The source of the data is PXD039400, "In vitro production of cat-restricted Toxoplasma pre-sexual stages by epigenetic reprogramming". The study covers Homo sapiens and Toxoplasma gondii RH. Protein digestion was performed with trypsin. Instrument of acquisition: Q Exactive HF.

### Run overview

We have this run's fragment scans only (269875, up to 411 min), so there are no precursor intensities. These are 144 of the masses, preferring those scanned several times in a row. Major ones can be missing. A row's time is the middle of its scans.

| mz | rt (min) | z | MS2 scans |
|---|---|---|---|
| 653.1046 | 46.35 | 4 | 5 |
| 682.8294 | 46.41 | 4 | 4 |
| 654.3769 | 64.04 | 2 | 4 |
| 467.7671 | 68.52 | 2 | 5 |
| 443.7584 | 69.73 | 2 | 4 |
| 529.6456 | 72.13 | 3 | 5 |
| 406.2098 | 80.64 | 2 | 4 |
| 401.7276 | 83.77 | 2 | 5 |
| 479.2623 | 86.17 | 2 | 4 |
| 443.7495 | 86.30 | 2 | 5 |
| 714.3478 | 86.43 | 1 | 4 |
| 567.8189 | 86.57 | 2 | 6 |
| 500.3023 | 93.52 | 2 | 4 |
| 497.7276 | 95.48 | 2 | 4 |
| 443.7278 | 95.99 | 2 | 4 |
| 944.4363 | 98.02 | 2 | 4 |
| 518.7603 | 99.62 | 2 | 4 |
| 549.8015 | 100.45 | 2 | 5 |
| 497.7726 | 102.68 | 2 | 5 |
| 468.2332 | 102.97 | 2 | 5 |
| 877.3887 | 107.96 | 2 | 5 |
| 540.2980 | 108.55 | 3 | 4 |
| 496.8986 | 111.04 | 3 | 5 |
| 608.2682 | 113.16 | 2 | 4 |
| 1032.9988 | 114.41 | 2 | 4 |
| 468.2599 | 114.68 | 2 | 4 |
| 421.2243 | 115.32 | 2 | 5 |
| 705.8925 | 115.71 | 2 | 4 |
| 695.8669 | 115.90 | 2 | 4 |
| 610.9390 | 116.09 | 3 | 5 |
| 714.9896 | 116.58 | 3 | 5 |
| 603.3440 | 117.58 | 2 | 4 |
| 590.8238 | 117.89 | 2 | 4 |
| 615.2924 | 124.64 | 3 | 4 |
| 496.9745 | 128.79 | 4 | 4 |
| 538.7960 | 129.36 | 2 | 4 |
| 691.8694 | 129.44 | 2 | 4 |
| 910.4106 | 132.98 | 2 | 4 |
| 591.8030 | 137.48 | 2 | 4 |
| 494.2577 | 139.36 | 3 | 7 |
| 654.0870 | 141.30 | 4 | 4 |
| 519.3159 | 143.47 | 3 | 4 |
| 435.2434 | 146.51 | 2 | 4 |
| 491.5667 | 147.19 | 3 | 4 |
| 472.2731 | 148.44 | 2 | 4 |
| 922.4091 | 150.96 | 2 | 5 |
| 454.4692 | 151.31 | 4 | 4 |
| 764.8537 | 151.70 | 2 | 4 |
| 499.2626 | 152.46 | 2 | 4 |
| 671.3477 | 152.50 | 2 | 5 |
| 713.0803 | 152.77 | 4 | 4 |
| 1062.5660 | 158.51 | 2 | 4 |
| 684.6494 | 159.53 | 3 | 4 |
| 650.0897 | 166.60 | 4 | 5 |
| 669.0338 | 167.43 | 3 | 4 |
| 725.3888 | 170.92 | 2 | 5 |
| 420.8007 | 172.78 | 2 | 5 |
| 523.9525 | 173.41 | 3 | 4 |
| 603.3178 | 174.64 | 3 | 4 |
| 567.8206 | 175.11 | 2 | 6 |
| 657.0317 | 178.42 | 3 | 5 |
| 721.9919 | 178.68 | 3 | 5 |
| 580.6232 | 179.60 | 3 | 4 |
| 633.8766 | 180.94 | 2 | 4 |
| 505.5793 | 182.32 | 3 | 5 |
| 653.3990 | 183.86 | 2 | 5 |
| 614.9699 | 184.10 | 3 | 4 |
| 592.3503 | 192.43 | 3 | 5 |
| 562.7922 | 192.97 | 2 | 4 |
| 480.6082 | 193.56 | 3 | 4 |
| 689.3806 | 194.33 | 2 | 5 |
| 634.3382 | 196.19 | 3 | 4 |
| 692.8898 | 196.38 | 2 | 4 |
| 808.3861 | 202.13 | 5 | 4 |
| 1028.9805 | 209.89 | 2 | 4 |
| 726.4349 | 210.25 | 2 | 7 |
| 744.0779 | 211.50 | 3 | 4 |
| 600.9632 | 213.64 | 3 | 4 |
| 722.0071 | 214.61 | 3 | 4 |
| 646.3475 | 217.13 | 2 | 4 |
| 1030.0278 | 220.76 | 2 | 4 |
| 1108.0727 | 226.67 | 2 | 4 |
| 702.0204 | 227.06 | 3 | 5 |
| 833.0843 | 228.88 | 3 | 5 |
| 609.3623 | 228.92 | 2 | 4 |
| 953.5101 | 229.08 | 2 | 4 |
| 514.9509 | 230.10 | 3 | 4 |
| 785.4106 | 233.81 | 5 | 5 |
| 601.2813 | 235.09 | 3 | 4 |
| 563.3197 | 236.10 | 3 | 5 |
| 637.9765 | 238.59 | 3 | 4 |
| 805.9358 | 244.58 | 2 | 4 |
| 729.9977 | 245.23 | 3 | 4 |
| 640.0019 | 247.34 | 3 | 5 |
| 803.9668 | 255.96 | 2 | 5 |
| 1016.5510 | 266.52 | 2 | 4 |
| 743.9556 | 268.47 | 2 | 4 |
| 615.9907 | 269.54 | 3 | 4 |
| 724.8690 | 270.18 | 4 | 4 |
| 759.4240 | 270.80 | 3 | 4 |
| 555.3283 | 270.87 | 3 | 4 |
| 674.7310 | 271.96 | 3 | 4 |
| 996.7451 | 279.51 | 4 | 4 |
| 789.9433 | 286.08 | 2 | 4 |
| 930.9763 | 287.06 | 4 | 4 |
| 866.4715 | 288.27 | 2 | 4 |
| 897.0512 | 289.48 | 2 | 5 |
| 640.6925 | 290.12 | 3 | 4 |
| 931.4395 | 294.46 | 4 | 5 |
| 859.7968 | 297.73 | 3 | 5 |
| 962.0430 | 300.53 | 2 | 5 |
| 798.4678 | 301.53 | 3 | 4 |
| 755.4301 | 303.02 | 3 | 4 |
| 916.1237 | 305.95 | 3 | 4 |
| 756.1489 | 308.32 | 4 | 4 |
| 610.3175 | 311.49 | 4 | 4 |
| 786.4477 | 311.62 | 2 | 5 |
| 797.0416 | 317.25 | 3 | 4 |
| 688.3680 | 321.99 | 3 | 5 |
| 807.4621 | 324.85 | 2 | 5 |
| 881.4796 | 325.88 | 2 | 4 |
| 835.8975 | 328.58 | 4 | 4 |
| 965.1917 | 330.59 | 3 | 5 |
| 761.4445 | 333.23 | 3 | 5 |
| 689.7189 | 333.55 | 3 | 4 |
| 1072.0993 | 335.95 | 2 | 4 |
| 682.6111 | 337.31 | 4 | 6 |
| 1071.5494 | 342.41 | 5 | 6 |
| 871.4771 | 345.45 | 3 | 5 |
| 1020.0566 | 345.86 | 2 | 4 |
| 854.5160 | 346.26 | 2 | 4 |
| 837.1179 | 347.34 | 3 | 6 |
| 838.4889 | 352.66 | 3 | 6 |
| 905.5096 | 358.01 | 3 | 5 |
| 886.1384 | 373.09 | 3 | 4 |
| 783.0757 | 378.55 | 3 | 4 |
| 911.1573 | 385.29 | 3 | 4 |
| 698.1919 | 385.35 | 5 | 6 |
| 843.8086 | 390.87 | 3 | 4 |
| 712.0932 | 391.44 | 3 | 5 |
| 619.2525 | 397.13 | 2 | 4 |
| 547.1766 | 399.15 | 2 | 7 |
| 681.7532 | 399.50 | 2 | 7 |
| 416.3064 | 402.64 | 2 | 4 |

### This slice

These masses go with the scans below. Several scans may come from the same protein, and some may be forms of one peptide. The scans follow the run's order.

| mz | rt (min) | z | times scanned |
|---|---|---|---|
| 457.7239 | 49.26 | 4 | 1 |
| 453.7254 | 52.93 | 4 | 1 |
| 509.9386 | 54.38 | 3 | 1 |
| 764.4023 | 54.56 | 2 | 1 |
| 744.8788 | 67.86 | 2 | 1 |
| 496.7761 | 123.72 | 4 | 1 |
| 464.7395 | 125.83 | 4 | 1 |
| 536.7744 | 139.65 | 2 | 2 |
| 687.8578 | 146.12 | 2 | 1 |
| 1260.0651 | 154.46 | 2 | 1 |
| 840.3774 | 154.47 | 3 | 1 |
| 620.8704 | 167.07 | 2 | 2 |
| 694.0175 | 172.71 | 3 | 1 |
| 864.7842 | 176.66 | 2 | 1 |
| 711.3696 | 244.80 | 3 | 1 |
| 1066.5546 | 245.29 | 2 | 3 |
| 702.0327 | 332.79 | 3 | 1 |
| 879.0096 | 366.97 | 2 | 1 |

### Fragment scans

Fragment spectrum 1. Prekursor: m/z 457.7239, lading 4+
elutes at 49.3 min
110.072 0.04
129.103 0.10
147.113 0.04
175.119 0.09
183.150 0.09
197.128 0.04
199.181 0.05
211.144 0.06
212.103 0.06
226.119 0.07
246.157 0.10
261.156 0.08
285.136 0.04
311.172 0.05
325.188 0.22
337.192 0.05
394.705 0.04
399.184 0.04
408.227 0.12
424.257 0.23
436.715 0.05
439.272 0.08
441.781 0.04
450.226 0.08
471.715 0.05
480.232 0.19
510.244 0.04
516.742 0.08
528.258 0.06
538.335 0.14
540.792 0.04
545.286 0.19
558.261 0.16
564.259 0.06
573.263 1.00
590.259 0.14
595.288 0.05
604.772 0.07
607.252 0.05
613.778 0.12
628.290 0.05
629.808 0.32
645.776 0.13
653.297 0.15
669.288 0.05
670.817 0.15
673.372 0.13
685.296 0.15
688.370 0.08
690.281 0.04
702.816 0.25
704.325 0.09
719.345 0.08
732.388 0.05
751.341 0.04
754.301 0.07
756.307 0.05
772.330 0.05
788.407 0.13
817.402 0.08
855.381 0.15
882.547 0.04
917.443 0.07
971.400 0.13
Best candidate: VPLNPQM(ox)DEDKHFNK (very strong, 99%)
Ion assignments: imm H at 110.072 | y1-H2O at 129.103 | y1 at 147.113 | b2 at 197.128 | y2 at 261.156 | internal PLN at 325.188 | y5²⁺ at 337.192 | y6²⁺ at 394.705 | y3 at 408.227 | b4 at 424.257 | y7-H2O²⁺ at 450.226 | y8²⁺ at 516.742 | y4-NH3 at 528.258 | y4 at 545.286 | y9-CH4SO²⁺ at 558.261 | y9²⁺ at 590.259 | y10-NH3²⁺ at 645.776 | y11-CH4SO²⁺ at 670.817 | y5 at 673.372 | y11²⁺ at 702.816 | y6 at 788.407 | y7 at 917.443

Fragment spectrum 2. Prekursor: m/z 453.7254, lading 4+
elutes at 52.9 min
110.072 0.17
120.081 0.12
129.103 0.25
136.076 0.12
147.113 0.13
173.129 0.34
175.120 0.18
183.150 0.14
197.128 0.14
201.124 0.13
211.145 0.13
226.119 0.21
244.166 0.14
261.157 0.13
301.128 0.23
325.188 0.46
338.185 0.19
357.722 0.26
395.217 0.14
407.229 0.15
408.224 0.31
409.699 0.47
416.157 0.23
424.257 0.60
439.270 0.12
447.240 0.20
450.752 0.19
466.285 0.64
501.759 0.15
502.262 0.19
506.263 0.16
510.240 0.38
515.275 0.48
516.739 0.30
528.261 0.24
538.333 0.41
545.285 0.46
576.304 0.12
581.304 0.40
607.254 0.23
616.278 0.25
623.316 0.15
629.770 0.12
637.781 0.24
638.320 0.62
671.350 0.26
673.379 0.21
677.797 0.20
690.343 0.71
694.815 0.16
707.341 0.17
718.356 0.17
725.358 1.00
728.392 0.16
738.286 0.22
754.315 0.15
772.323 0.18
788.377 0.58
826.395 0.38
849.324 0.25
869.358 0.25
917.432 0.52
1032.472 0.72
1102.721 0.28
Against scan 1, the neutral mass is about 15.99 Da lighter. The peaks in common include that scan's b2, b4, y1, y2, y3, y4, y5 and y8²⁺. Moved by the same mass, divided by the ion's charge: scan 1's y11²⁺ to 694.815.
Best candidate: VPLNPQMDEDKHFNK (very strong, 99%)
Ion assignments: imm H at 110.072 | imm F at 120.081 | y1-H2O at 129.103 | y1 at 147.113 | b2 at 197.128 | y2 at 261.157 | internal PLN at 325.188 | b4-NH3 at 407.229 | y3 at 408.224 | b4 at 424.257 | y8²⁺ at 516.739 | y4-NH3 at 528.261 | y4 at 545.285 | y10-NH3²⁺ at 637.781 | y5 at 673.379 | y11²⁺ at 694.815 | y8 at 1032.472

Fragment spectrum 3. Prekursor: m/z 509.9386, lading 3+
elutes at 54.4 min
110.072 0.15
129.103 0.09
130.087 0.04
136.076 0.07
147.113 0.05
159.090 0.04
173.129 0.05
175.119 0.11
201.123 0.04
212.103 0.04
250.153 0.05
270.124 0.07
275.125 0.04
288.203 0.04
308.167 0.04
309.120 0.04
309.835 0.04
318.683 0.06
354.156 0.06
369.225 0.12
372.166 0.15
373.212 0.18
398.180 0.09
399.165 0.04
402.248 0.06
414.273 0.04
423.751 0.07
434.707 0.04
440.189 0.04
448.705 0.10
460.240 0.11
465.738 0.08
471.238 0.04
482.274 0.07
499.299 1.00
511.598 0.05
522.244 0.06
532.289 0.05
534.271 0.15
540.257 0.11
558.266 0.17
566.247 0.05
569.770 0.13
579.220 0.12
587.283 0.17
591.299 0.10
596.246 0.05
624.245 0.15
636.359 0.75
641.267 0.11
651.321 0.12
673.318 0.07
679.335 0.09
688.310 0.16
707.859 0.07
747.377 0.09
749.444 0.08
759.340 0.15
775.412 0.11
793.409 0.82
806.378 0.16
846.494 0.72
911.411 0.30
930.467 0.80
Best candidate: LLAYHHGLYSPEK (very strong, 99%)
Ion assignments: imm H at 110.072 | y1-H2O at 129.103 | y1-NH3 at 130.087 | imm Y at 136.076 | y1 at 147.113 | internal AYH at 372.166 | y3 at 373.212 | y4 at 460.240 | y8²⁺ at 465.738 | internal HGLY at 471.238 | y9²⁺ at 534.271 | y11²⁺ at 651.321 | y12²⁺ at 707.859 | y7 at 793.409 | y8 at 930.467

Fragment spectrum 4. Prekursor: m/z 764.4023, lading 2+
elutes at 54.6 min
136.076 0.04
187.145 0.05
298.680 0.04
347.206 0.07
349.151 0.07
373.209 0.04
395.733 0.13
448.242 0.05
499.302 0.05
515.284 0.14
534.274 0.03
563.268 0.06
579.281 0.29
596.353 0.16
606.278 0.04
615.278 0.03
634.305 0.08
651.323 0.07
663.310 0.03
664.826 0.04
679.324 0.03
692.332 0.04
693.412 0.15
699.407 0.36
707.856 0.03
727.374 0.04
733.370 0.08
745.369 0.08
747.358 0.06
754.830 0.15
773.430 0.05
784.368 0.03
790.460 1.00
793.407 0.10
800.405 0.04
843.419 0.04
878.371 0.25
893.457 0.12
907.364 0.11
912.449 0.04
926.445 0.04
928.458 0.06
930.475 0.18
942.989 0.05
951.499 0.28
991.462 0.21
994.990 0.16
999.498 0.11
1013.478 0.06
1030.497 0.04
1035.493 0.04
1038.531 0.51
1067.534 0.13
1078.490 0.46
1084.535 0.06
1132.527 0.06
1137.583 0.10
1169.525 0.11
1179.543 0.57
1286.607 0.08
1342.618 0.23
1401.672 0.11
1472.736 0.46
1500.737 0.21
Same neutral mass as scan 3, at another charge and at about the same time. Shared peaks include that scan's y3, y7, y8, y9²⁺, y11²⁺ and y12²⁺.
Best candidate: LLAYHHGLYSPEK (strong, 90%)
Ion assignments: imm Y at 136.076 | y3 at 373.209 | y9²⁺ at 534.274 | y5-NH3 at 606.278 | y11²⁺ at 651.323 | y12²⁺ at 707.856 | y7 at 793.407 | y8-H2O at 912.449 | y8 at 930.475 | y9 at 1067.534 | b10-H2O at 1137.583
Probable co-eluting peptide: NAYTSLDEADAETK [z=2] - b3 at 349.151 | y4 at 448.242 | y5 at 563.268 | y6 at 634.305 | y9 at 991.462 | y10 at 1078.490 | y11 at 1179.543 | y12 at 1342.618

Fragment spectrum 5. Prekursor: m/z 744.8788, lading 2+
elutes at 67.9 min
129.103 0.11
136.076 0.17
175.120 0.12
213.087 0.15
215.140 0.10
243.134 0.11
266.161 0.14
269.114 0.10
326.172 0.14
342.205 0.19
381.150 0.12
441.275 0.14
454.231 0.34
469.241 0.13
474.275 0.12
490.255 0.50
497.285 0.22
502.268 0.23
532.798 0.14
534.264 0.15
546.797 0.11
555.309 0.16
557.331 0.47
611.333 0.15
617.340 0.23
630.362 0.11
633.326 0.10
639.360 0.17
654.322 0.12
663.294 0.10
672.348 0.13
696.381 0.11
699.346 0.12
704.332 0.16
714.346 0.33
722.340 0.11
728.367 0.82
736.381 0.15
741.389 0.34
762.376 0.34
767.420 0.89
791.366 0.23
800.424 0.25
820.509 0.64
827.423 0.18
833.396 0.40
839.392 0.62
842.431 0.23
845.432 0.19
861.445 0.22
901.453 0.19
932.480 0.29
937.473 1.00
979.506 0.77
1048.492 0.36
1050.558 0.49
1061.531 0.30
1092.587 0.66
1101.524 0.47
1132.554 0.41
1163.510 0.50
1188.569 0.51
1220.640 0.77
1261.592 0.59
Best candidate: HKPYIGAPDLQYS (very strong, 99%)
Ion assignments: imm Y at 136.076 | b2 at 266.161 | y2 at 269.114 | internal PDL at 326.172 | internal PDLQ at 454.231 | b9²⁺ at 490.255 | internal PYIGA at 502.268 | b10²⁺ at 546.797 | b5 at 639.360 | b6 at 696.381 | y6-H2O at 704.332 | y6 at 722.340 | b7 at 767.420 | b9 at 979.506 | b10 at 1092.587 | b11 at 1220.640
Probable co-eluting peptide: LLEAEAVEVGSTNR [z=2] - y1 at 175.120 | y5 at 534.264 | y7 at 762.376 | y8 at 861.445 | y9 at 932.480 | y10 at 1061.531 | y11 at 1132.554

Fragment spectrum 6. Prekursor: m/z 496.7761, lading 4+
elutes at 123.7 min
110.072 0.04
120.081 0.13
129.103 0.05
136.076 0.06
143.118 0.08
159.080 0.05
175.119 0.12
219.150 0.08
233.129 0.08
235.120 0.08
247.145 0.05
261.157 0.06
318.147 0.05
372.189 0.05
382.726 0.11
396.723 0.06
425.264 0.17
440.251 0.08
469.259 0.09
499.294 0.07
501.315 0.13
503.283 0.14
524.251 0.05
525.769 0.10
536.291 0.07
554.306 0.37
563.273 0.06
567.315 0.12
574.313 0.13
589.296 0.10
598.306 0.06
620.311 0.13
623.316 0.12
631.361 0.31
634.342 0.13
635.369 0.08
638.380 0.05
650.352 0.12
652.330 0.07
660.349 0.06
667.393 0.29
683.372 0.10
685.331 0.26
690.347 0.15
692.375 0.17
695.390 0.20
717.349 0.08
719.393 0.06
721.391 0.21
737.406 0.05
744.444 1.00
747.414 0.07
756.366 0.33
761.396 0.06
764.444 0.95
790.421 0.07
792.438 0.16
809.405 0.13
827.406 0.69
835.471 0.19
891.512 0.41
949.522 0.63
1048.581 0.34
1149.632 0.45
Best candidate: AVPYGLPHTVNAPLEHLR (very strong, 99%)
Ion assignments: imm H at 110.072 | imm Y at 136.076 | a2 at 143.118 | y1 at 175.119 | internal PYG at 318.147 | y6²⁺ at 382.726 | y3 at 425.264 | y4-H2O at 536.291 | y4 at 554.306 | y5 at 667.393 | y12-H2O²⁺ at 683.372 | y12²⁺ at 692.375 | y6-NH3 at 747.414 | y6 at 764.444 | y7 at 835.471 | y8 at 949.522 | y9 at 1048.581 | y10 at 1149.632

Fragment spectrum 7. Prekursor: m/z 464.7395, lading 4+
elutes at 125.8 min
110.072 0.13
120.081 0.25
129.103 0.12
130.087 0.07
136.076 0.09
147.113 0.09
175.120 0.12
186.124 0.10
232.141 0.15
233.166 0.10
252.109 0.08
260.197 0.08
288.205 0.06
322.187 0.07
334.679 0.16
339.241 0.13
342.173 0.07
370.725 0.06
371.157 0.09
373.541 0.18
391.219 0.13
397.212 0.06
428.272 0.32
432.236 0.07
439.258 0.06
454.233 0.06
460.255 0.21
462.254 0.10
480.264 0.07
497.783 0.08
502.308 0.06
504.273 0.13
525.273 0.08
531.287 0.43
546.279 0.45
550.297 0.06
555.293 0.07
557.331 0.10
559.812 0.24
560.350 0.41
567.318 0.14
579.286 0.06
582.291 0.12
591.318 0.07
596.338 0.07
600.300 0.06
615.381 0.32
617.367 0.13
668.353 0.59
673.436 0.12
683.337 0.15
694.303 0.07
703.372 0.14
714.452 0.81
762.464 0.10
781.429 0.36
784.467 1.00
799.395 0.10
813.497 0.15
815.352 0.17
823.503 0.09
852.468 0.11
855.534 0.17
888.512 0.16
Best candidate: EKVDAGFDAAALHALDGR (very strong, 99%)
Ion assignments: imm H at 110.072 | imm F at 120.081 | y1 at 175.120 | y2 at 232.141 | internal ALH at 322.187 | y6²⁺ at 334.679 | y7²⁺ at 391.219 | b4-H2O at 454.233 | y4 at 460.255 | y9²⁺ at 462.254 | y10²⁺ at 497.783 | b5-H2O at 525.273 | y5 at 531.287 | y11-H2O²⁺ at 546.279 | y11²⁺ at 555.293 | b6-H2O at 582.291 | b6 at 600.300 | y6 at 668.353 | y7 at 781.429 | y8 at 852.468

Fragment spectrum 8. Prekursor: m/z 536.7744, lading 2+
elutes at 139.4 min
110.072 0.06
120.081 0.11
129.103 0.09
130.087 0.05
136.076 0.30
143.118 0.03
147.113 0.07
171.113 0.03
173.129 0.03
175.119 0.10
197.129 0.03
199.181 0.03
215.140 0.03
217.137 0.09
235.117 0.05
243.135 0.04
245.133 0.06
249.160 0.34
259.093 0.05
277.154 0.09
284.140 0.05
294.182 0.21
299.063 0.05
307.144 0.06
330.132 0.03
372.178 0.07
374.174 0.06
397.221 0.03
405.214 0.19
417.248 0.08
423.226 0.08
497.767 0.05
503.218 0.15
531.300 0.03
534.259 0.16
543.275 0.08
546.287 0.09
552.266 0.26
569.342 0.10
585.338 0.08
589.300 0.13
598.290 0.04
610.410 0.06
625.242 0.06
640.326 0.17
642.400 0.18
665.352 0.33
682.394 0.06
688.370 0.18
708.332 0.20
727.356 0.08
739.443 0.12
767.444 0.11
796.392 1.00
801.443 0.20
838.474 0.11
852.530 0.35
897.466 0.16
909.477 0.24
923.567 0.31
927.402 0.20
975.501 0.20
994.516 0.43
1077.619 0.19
Best candidate: YLMIEEFK (very strong, 99%)
Ion assignments: imm F at 120.081 | y1-H2O at 129.103 | y1-NH3 at 130.087 | imm Y at 136.076 | y1 at 147.113 | a2 at 249.160 | b2 at 277.154 | y2 at 294.182 | internal IEE at 372.178 | internal MIE at 374.174 | y3-H2O at 405.214 | y3 at 423.226 | internal MIEE at 503.218 | y4-H2O at 534.259 | y4 at 552.266 | y5 at 665.352 | y6 at 796.392 | y7 at 909.477

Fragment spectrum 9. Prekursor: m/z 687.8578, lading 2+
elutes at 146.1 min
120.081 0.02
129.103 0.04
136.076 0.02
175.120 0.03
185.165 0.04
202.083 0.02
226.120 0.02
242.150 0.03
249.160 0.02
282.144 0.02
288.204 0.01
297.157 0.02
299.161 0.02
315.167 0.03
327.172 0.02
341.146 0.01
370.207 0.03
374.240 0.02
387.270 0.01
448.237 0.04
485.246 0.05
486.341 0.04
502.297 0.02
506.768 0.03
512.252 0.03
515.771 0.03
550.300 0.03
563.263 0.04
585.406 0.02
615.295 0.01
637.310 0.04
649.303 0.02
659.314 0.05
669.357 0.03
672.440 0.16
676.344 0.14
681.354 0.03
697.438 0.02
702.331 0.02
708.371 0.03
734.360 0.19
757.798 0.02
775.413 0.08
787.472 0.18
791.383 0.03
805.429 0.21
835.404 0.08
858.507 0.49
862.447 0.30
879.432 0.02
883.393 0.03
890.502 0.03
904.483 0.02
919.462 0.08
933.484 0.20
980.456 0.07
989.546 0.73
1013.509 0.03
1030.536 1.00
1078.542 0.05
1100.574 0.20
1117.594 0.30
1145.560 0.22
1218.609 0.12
Best candidate: GVSTPASVLDC(cam)LR (very strong, 99%)
Ion assignments: a2 at 129.103 | y1 at 175.120 | b3-H2O at 226.120 | y2 at 288.204 | b4-H2O at 327.172 | y3 at 448.237 | y9-H2O²⁺ at 506.768 | y9²⁺ at 515.771 | y4 at 563.263 | y5-NH3 at 659.314 | y5 at 676.344 | b8-H2O at 681.354 | y6 at 775.413 | y7 at 862.447 | y8 at 933.484 | y9-NH3 at 1013.509 | y9 at 1030.536 | y11 at 1218.609

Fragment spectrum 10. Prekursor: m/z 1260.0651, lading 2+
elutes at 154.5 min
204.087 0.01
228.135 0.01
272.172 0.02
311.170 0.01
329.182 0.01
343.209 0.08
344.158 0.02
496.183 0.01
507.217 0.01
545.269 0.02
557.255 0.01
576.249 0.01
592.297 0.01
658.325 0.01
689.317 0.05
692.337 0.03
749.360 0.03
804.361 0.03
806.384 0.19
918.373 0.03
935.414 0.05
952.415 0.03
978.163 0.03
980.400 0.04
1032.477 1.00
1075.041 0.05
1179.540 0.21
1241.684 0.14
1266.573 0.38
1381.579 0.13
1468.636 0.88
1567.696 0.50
Best candidate: INTQYSNMVSDSFPEGGFSDAPR (very strong, 99%)
Ion assignments: b2 at 228.135 | y2 at 272.172 | b3-H2O at 311.170 | b3 at 329.182 | y3 at 343.209 | internal NTQ at 344.158 | internal YSNM at 496.183 | internal NTQY at 507.217 | y5 at 545.269 | b6-H2O at 689.317 | y6 at 692.337 | y7 at 749.360 | b7-NH3 at 804.361 | y8 at 806.384 | y9 at 935.414 | b8 at 952.415 | y10 at 1032.477 | y11 at 1179.540 | y12 at 1266.573 | y14 at 1468.636 | y15 at 1567.696

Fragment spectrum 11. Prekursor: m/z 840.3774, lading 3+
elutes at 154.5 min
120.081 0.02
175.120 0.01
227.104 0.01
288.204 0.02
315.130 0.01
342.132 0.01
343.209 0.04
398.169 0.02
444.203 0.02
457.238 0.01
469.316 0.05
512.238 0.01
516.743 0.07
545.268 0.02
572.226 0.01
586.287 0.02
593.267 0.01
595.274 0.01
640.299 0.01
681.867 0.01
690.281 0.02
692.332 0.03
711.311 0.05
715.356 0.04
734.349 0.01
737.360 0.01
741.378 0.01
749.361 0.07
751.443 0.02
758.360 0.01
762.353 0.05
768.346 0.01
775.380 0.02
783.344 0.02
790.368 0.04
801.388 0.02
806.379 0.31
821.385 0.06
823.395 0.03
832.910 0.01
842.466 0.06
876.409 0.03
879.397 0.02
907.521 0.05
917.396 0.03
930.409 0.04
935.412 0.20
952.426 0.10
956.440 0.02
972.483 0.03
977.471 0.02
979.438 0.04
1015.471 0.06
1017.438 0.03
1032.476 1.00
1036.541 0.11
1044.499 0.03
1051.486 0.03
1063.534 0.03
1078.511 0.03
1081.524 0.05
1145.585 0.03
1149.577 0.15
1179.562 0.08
Same neutral mass as scan 10, at another charge and at about the same time. Shared peaks include that scan's y3, y5, y6, y7, y8, y9, y10 and y11.
Best candidate: INTQYSNMVSDSFPEGGFSDAPR (very strong, 99%)
Ion assignments: imm F at 120.081 | y1 at 175.120 | internal PE at 227.104 | y3 at 343.209 | b4 at 457.238 | y10²⁺ at 516.743 | y5 at 545.268 | y6 at 692.332 | y7 at 749.361 | y8 at 806.379 | b7 at 821.385 | y9-H2O at 917.396 | y9 at 935.412 | b8 at 952.426 | y10 at 1032.476 | b9 at 1051.486 | y11 at 1179.562

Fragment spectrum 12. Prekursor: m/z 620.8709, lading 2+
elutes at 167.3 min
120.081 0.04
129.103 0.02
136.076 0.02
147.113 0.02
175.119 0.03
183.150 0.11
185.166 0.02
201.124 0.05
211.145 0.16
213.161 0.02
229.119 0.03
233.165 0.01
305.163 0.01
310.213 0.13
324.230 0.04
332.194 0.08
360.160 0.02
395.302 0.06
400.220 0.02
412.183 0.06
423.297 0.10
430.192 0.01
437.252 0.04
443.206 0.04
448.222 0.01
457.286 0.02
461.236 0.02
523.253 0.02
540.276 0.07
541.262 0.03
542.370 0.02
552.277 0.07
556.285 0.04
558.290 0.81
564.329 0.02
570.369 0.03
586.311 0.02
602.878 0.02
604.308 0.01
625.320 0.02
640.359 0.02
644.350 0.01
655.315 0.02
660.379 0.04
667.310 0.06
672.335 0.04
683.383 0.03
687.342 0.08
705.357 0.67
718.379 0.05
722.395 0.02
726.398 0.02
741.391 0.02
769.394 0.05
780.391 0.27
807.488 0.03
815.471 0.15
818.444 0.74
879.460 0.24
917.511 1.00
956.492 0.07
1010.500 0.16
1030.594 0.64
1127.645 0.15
Best candidate: IPLVIFPEGQK (very strong, 99%)
Ion assignments: imm F at 120.081 | y1-H2O at 129.103 | y1 at 147.113 | a2 at 183.150 | internal LV-CO at 185.166 | b2 at 211.145 | internal LV at 213.161 | internal PLV at 310.213 | b3 at 324.230 | y3 at 332.194 | a4 at 395.302 | internal PEGQ at 412.183 | b4 at 423.297 | y4 at 461.236 | y5-H2O at 540.276 | y5-NH3 at 541.262 | y5 at 558.290 | y10²⁺ at 564.329 | internal PLVIF at 570.369 | y6-H2O at 687.342 | y6 at 705.357 | y7 at 818.444 | y8 at 917.511 | y9 at 1030.594 | y10 at 1127.645

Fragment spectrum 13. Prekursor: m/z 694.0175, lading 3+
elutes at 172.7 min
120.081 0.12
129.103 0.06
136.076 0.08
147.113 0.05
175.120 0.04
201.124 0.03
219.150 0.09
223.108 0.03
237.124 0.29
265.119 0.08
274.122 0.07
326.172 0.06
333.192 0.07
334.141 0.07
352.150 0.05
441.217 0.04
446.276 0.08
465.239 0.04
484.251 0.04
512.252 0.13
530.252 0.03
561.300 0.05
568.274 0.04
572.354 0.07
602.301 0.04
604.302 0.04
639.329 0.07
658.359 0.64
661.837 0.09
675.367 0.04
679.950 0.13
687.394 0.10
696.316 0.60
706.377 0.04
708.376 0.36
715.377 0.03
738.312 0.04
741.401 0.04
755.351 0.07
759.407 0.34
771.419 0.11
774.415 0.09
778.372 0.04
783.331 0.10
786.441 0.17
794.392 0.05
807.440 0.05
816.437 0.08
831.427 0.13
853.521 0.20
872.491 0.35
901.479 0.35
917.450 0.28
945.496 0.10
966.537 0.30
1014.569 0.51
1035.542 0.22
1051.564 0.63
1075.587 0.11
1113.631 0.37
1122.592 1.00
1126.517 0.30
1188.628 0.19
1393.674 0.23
Best candidate: VFGDESTGVHPFVPVAYMK (strong, 90%)
Ion assignments: imm F at 120.081 | y1-H2O at 129.103 | imm Y at 136.076 | y1 at 147.113 | a2 at 219.150 | y3 at 441.217 | y4 at 512.252 | y6 at 708.376 | y7 at 807.440 | y15²⁺ at 831.427 | y17²⁺ at 917.450 | y9 at 1051.564 | b11 at 1126.517 | y10 at 1188.628
Probable co-eluting peptide: TYSYLTPDLWK [z=2] - b2 at 265.119 | y2 at 333.192 | b3 at 352.150 | y3 at 446.276 | y4 at 561.300 | y5 at 658.359 | y6 at 759.407 | y7 at 872.491 | y9 at 1122.592

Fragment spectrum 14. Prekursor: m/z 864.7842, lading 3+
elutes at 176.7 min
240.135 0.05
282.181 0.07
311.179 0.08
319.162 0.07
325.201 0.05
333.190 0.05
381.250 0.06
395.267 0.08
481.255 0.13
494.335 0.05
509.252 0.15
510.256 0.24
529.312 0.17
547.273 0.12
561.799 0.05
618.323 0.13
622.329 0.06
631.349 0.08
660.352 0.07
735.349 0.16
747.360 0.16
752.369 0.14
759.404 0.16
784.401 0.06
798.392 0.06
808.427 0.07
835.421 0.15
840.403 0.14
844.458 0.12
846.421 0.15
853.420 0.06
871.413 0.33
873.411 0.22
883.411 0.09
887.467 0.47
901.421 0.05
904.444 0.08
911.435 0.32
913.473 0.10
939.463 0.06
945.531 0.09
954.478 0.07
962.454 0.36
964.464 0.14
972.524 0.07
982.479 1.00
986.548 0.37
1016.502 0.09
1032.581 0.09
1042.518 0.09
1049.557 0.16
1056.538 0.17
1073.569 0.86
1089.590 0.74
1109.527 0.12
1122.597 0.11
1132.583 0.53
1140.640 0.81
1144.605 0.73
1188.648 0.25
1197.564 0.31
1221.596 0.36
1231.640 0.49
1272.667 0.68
Best candidate: AHGVSAVW(diox)AAPAAVQASVQQQLQSR (strong, 90%)
Ion assignments: internal AAP at 240.135 | b7 at 622.329 | y5 at 631.349 | y6 at 759.404 | b8 at 840.403 | b18²⁺ at 853.420 | y7 at 887.467 | b9 at 911.435 | a10 at 954.478 | b10-H2O at 964.464 | b10 at 982.479 | y8 at 986.548 | y9-NH3 at 1056.538 | y9 at 1073.569 | y10 at 1144.605 | b13 at 1221.596 | y11 at 1272.667

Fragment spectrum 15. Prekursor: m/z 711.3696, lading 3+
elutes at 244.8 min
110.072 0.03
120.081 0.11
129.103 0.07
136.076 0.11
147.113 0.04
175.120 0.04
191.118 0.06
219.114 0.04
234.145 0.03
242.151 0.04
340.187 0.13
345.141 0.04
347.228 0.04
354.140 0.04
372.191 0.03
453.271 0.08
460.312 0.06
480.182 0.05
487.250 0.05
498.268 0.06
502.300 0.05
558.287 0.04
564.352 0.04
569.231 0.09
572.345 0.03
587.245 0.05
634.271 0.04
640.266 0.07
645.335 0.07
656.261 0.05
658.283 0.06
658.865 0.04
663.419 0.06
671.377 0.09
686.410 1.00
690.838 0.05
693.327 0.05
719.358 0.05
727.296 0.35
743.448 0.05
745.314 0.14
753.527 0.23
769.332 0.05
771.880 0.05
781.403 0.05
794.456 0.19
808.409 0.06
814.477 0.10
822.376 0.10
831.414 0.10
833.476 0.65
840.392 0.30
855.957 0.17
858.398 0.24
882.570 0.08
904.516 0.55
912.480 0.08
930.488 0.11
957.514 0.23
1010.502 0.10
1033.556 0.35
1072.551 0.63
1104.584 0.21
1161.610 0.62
Best candidate: EGGQSGAASILGAEAFPELLSK (very strong, 99%)
Ion assignments: imm F at 120.081 | y1-H2O at 129.103 | y1 at 147.113 | internal AF-CO at 191.118 | internal AF at 219.114 | y2 at 234.145 | internal LGA at 242.151 | internal PEL at 340.187 | y3 at 347.228 | b4-H2O at 354.140 | internal PELL at 453.271 | y4 at 460.312 | b7-H2O at 569.231 | b7 at 587.245 | b8-H2O at 640.266 | b8 at 658.283 | y6 at 686.410 | b9-H2O at 727.296 | b9 at 745.314 | y7 at 833.476 | b10-H2O at 840.392 | b10 at 858.398 | y8 at 904.516 | b12-H2O at 1010.502 | y9 at 1033.556 | y10 at 1104.584 | y11 at 1161.610

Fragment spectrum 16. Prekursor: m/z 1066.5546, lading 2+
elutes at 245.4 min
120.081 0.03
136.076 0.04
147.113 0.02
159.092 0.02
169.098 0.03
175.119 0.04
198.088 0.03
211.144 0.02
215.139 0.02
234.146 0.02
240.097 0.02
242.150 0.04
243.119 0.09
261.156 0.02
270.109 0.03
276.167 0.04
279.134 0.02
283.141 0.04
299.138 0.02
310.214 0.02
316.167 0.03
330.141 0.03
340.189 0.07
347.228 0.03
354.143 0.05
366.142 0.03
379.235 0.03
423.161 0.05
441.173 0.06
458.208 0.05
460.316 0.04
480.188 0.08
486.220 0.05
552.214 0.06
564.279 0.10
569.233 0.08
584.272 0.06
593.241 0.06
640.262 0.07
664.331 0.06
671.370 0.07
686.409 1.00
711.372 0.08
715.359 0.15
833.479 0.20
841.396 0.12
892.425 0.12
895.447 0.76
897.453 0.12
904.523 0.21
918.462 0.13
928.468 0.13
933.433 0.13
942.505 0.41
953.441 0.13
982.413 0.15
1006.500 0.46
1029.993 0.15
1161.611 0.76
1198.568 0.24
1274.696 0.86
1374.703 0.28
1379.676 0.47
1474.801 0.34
The same neutral mass as scan 15, at another charge. Recurring here: that scan's y1, y2, y3, y4, y6, y7, y8 and y11.
Best candidate: EGGQSGAASILGAEAFPELLSK (strong, 90%)
Ion assignments: imm F at 120.081 | y1 at 147.113 | y2 at 234.146 | internal LGA at 242.150 | internal AFP at 316.167 | internal GGQS at 330.141 | internal PEL at 340.189 | y3 at 347.228 | b4-H2O at 354.143 | b5-H2O at 441.173 | y4 at 460.316 | b7-H2O at 569.233 | b8-H2O at 640.262 | y6 at 686.409 | y7 at 833.479 | y8 at 904.523 | y11 at 1161.611 | y12 at 1274.696 | y14 at 1474.801

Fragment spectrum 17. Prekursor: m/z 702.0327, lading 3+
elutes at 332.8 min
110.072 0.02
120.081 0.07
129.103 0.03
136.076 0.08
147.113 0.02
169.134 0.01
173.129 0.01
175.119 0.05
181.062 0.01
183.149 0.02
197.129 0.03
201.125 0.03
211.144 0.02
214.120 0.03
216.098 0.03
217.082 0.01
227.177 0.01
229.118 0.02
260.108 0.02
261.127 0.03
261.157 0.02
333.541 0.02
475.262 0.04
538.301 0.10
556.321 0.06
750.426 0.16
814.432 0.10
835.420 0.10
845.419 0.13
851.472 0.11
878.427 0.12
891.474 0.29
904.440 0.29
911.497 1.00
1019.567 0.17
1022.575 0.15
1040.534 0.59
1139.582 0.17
Best candidate: VC(cam)LSSFASLVEPLYLSYR (strong, 90%)
Ion assignments: imm F at 120.081 | imm Y at 136.076 | internal LS-CO at 173.129 | y1 at 175.119 | internal PL-CO at 183.149 | internal LS at 201.125 | internal PL at 211.144 | internal VE at 229.118 | b2 at 260.108 | y4 at 538.301 | y6 at 814.432 | y7 at 911.497 | y8 at 1040.534

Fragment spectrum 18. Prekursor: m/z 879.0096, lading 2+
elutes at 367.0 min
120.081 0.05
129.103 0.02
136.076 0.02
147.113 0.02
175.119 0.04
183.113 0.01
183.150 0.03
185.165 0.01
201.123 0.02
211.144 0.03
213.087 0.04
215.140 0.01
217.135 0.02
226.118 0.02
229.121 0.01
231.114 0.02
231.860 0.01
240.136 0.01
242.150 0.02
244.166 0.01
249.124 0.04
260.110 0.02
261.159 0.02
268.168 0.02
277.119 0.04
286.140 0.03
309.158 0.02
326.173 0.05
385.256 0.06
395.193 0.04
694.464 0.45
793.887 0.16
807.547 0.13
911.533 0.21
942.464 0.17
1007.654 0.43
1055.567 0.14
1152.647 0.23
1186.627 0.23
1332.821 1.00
Best candidate: EFFPDLSLLPLVPLR at M+1 (very strong, 99%)
Ion assignments: imm F at 120.081 | y1 at 175.119 | internal LS-H2O at 183.113 | internal LP-CO at 183.150 | internal LS at 201.123 | internal LP at 211.144 | internal PD at 213.087 | internal DL at 229.121 | a2 at 249.124 | b2 at 277.119 | internal PDL at 326.173 | y3 at 385.256 | y6 at 694.464 | y7 at 807.547 | y9 at 1007.654 | y12 at 1332.821

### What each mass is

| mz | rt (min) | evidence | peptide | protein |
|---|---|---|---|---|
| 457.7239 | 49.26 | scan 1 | VPLNPQM(ox)DEDKHFNK | Uncharacterized protein (B9PYY9) |
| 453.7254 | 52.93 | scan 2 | VPLNPQMDEDKHFNK | Uncharacterized protein (B9PYY9) |
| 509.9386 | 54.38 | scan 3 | LLAYHHGLYSPEK | Uncharacterized protein (B9PYY9) |
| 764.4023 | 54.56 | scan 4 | LLAYHHGLYSPEK | Uncharacterized protein (B9PYY9) |
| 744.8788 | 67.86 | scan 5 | HKPYIGAPDLQYS | Uncharacterized protein (B9PYY9) |
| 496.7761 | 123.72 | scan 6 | AVPYGLPHTVNAPLEHLR | Transmembrane protein (V4ZEL4) |
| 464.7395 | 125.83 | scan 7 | EKVDAGFDAAALHALDGR | Transmembrane protein (V4ZEL4) |
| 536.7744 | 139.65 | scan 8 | YLMIEEFK | Uncharacterized protein (B9PYY9) |
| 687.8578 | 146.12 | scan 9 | GVSTPASVLDC(cam)LR | Transmembrane protein (V4ZEL4) |
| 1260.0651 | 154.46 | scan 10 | INTQYSNMVSDSFPEGGFSDAPR | Uncharacterized protein (B9PYY9) |
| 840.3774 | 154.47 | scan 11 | INTQYSNMVSDSFPEGGFSDAPR | Uncharacterized protein (B9PYY9) |
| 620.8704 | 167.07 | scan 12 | IPLVIFPEGQK | Transmembrane protein (V4ZEL4) |
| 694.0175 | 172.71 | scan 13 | VFGDESTGVHPFVPVAYMK | Transmembrane protein (V4ZEL4) |
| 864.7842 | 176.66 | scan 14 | AHGVSAVW(diox)AAPAAVQASVQQQLQSR | Transmembrane protein (V4ZEL4) |
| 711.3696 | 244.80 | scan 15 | EGGQSGAASILGAEAFPELLSK | Uncharacterized protein (B9PYY9) |
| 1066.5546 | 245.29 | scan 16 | EGGQSGAASILGAEAFPELLSK | Uncharacterized protein (B9PYY9) |
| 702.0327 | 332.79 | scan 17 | VC(cam)LSSFASLVEPLYLSYR | Transmembrane protein (V4ZEL4) |
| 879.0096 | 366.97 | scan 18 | EFFPDLSLLPLVPLR at M+1 | Methyltransferase (V4ZM65) |

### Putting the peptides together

- Scans 1, 2, 3, 4, 5, 8, 10, 11, 15 and 16: 6 peptides of Uncharacterized protein (BN1205_053560, B9PYY9, Toxoplasma gondii). These scans cover residues 6-42, 95-117, 125-137, 170-177 and 227-239 of its 239 residues.
- Scans 6, 7, 9, 12, 13, 14 and 17: 7 peptides of Transmembrane protein (TGVEG_213910, V4ZEL4, Toxoplasma gondii). These scans cover residues 6-24, 157-174, 230-240, 262-279, 302-319 and 326-363 of its 403 residues.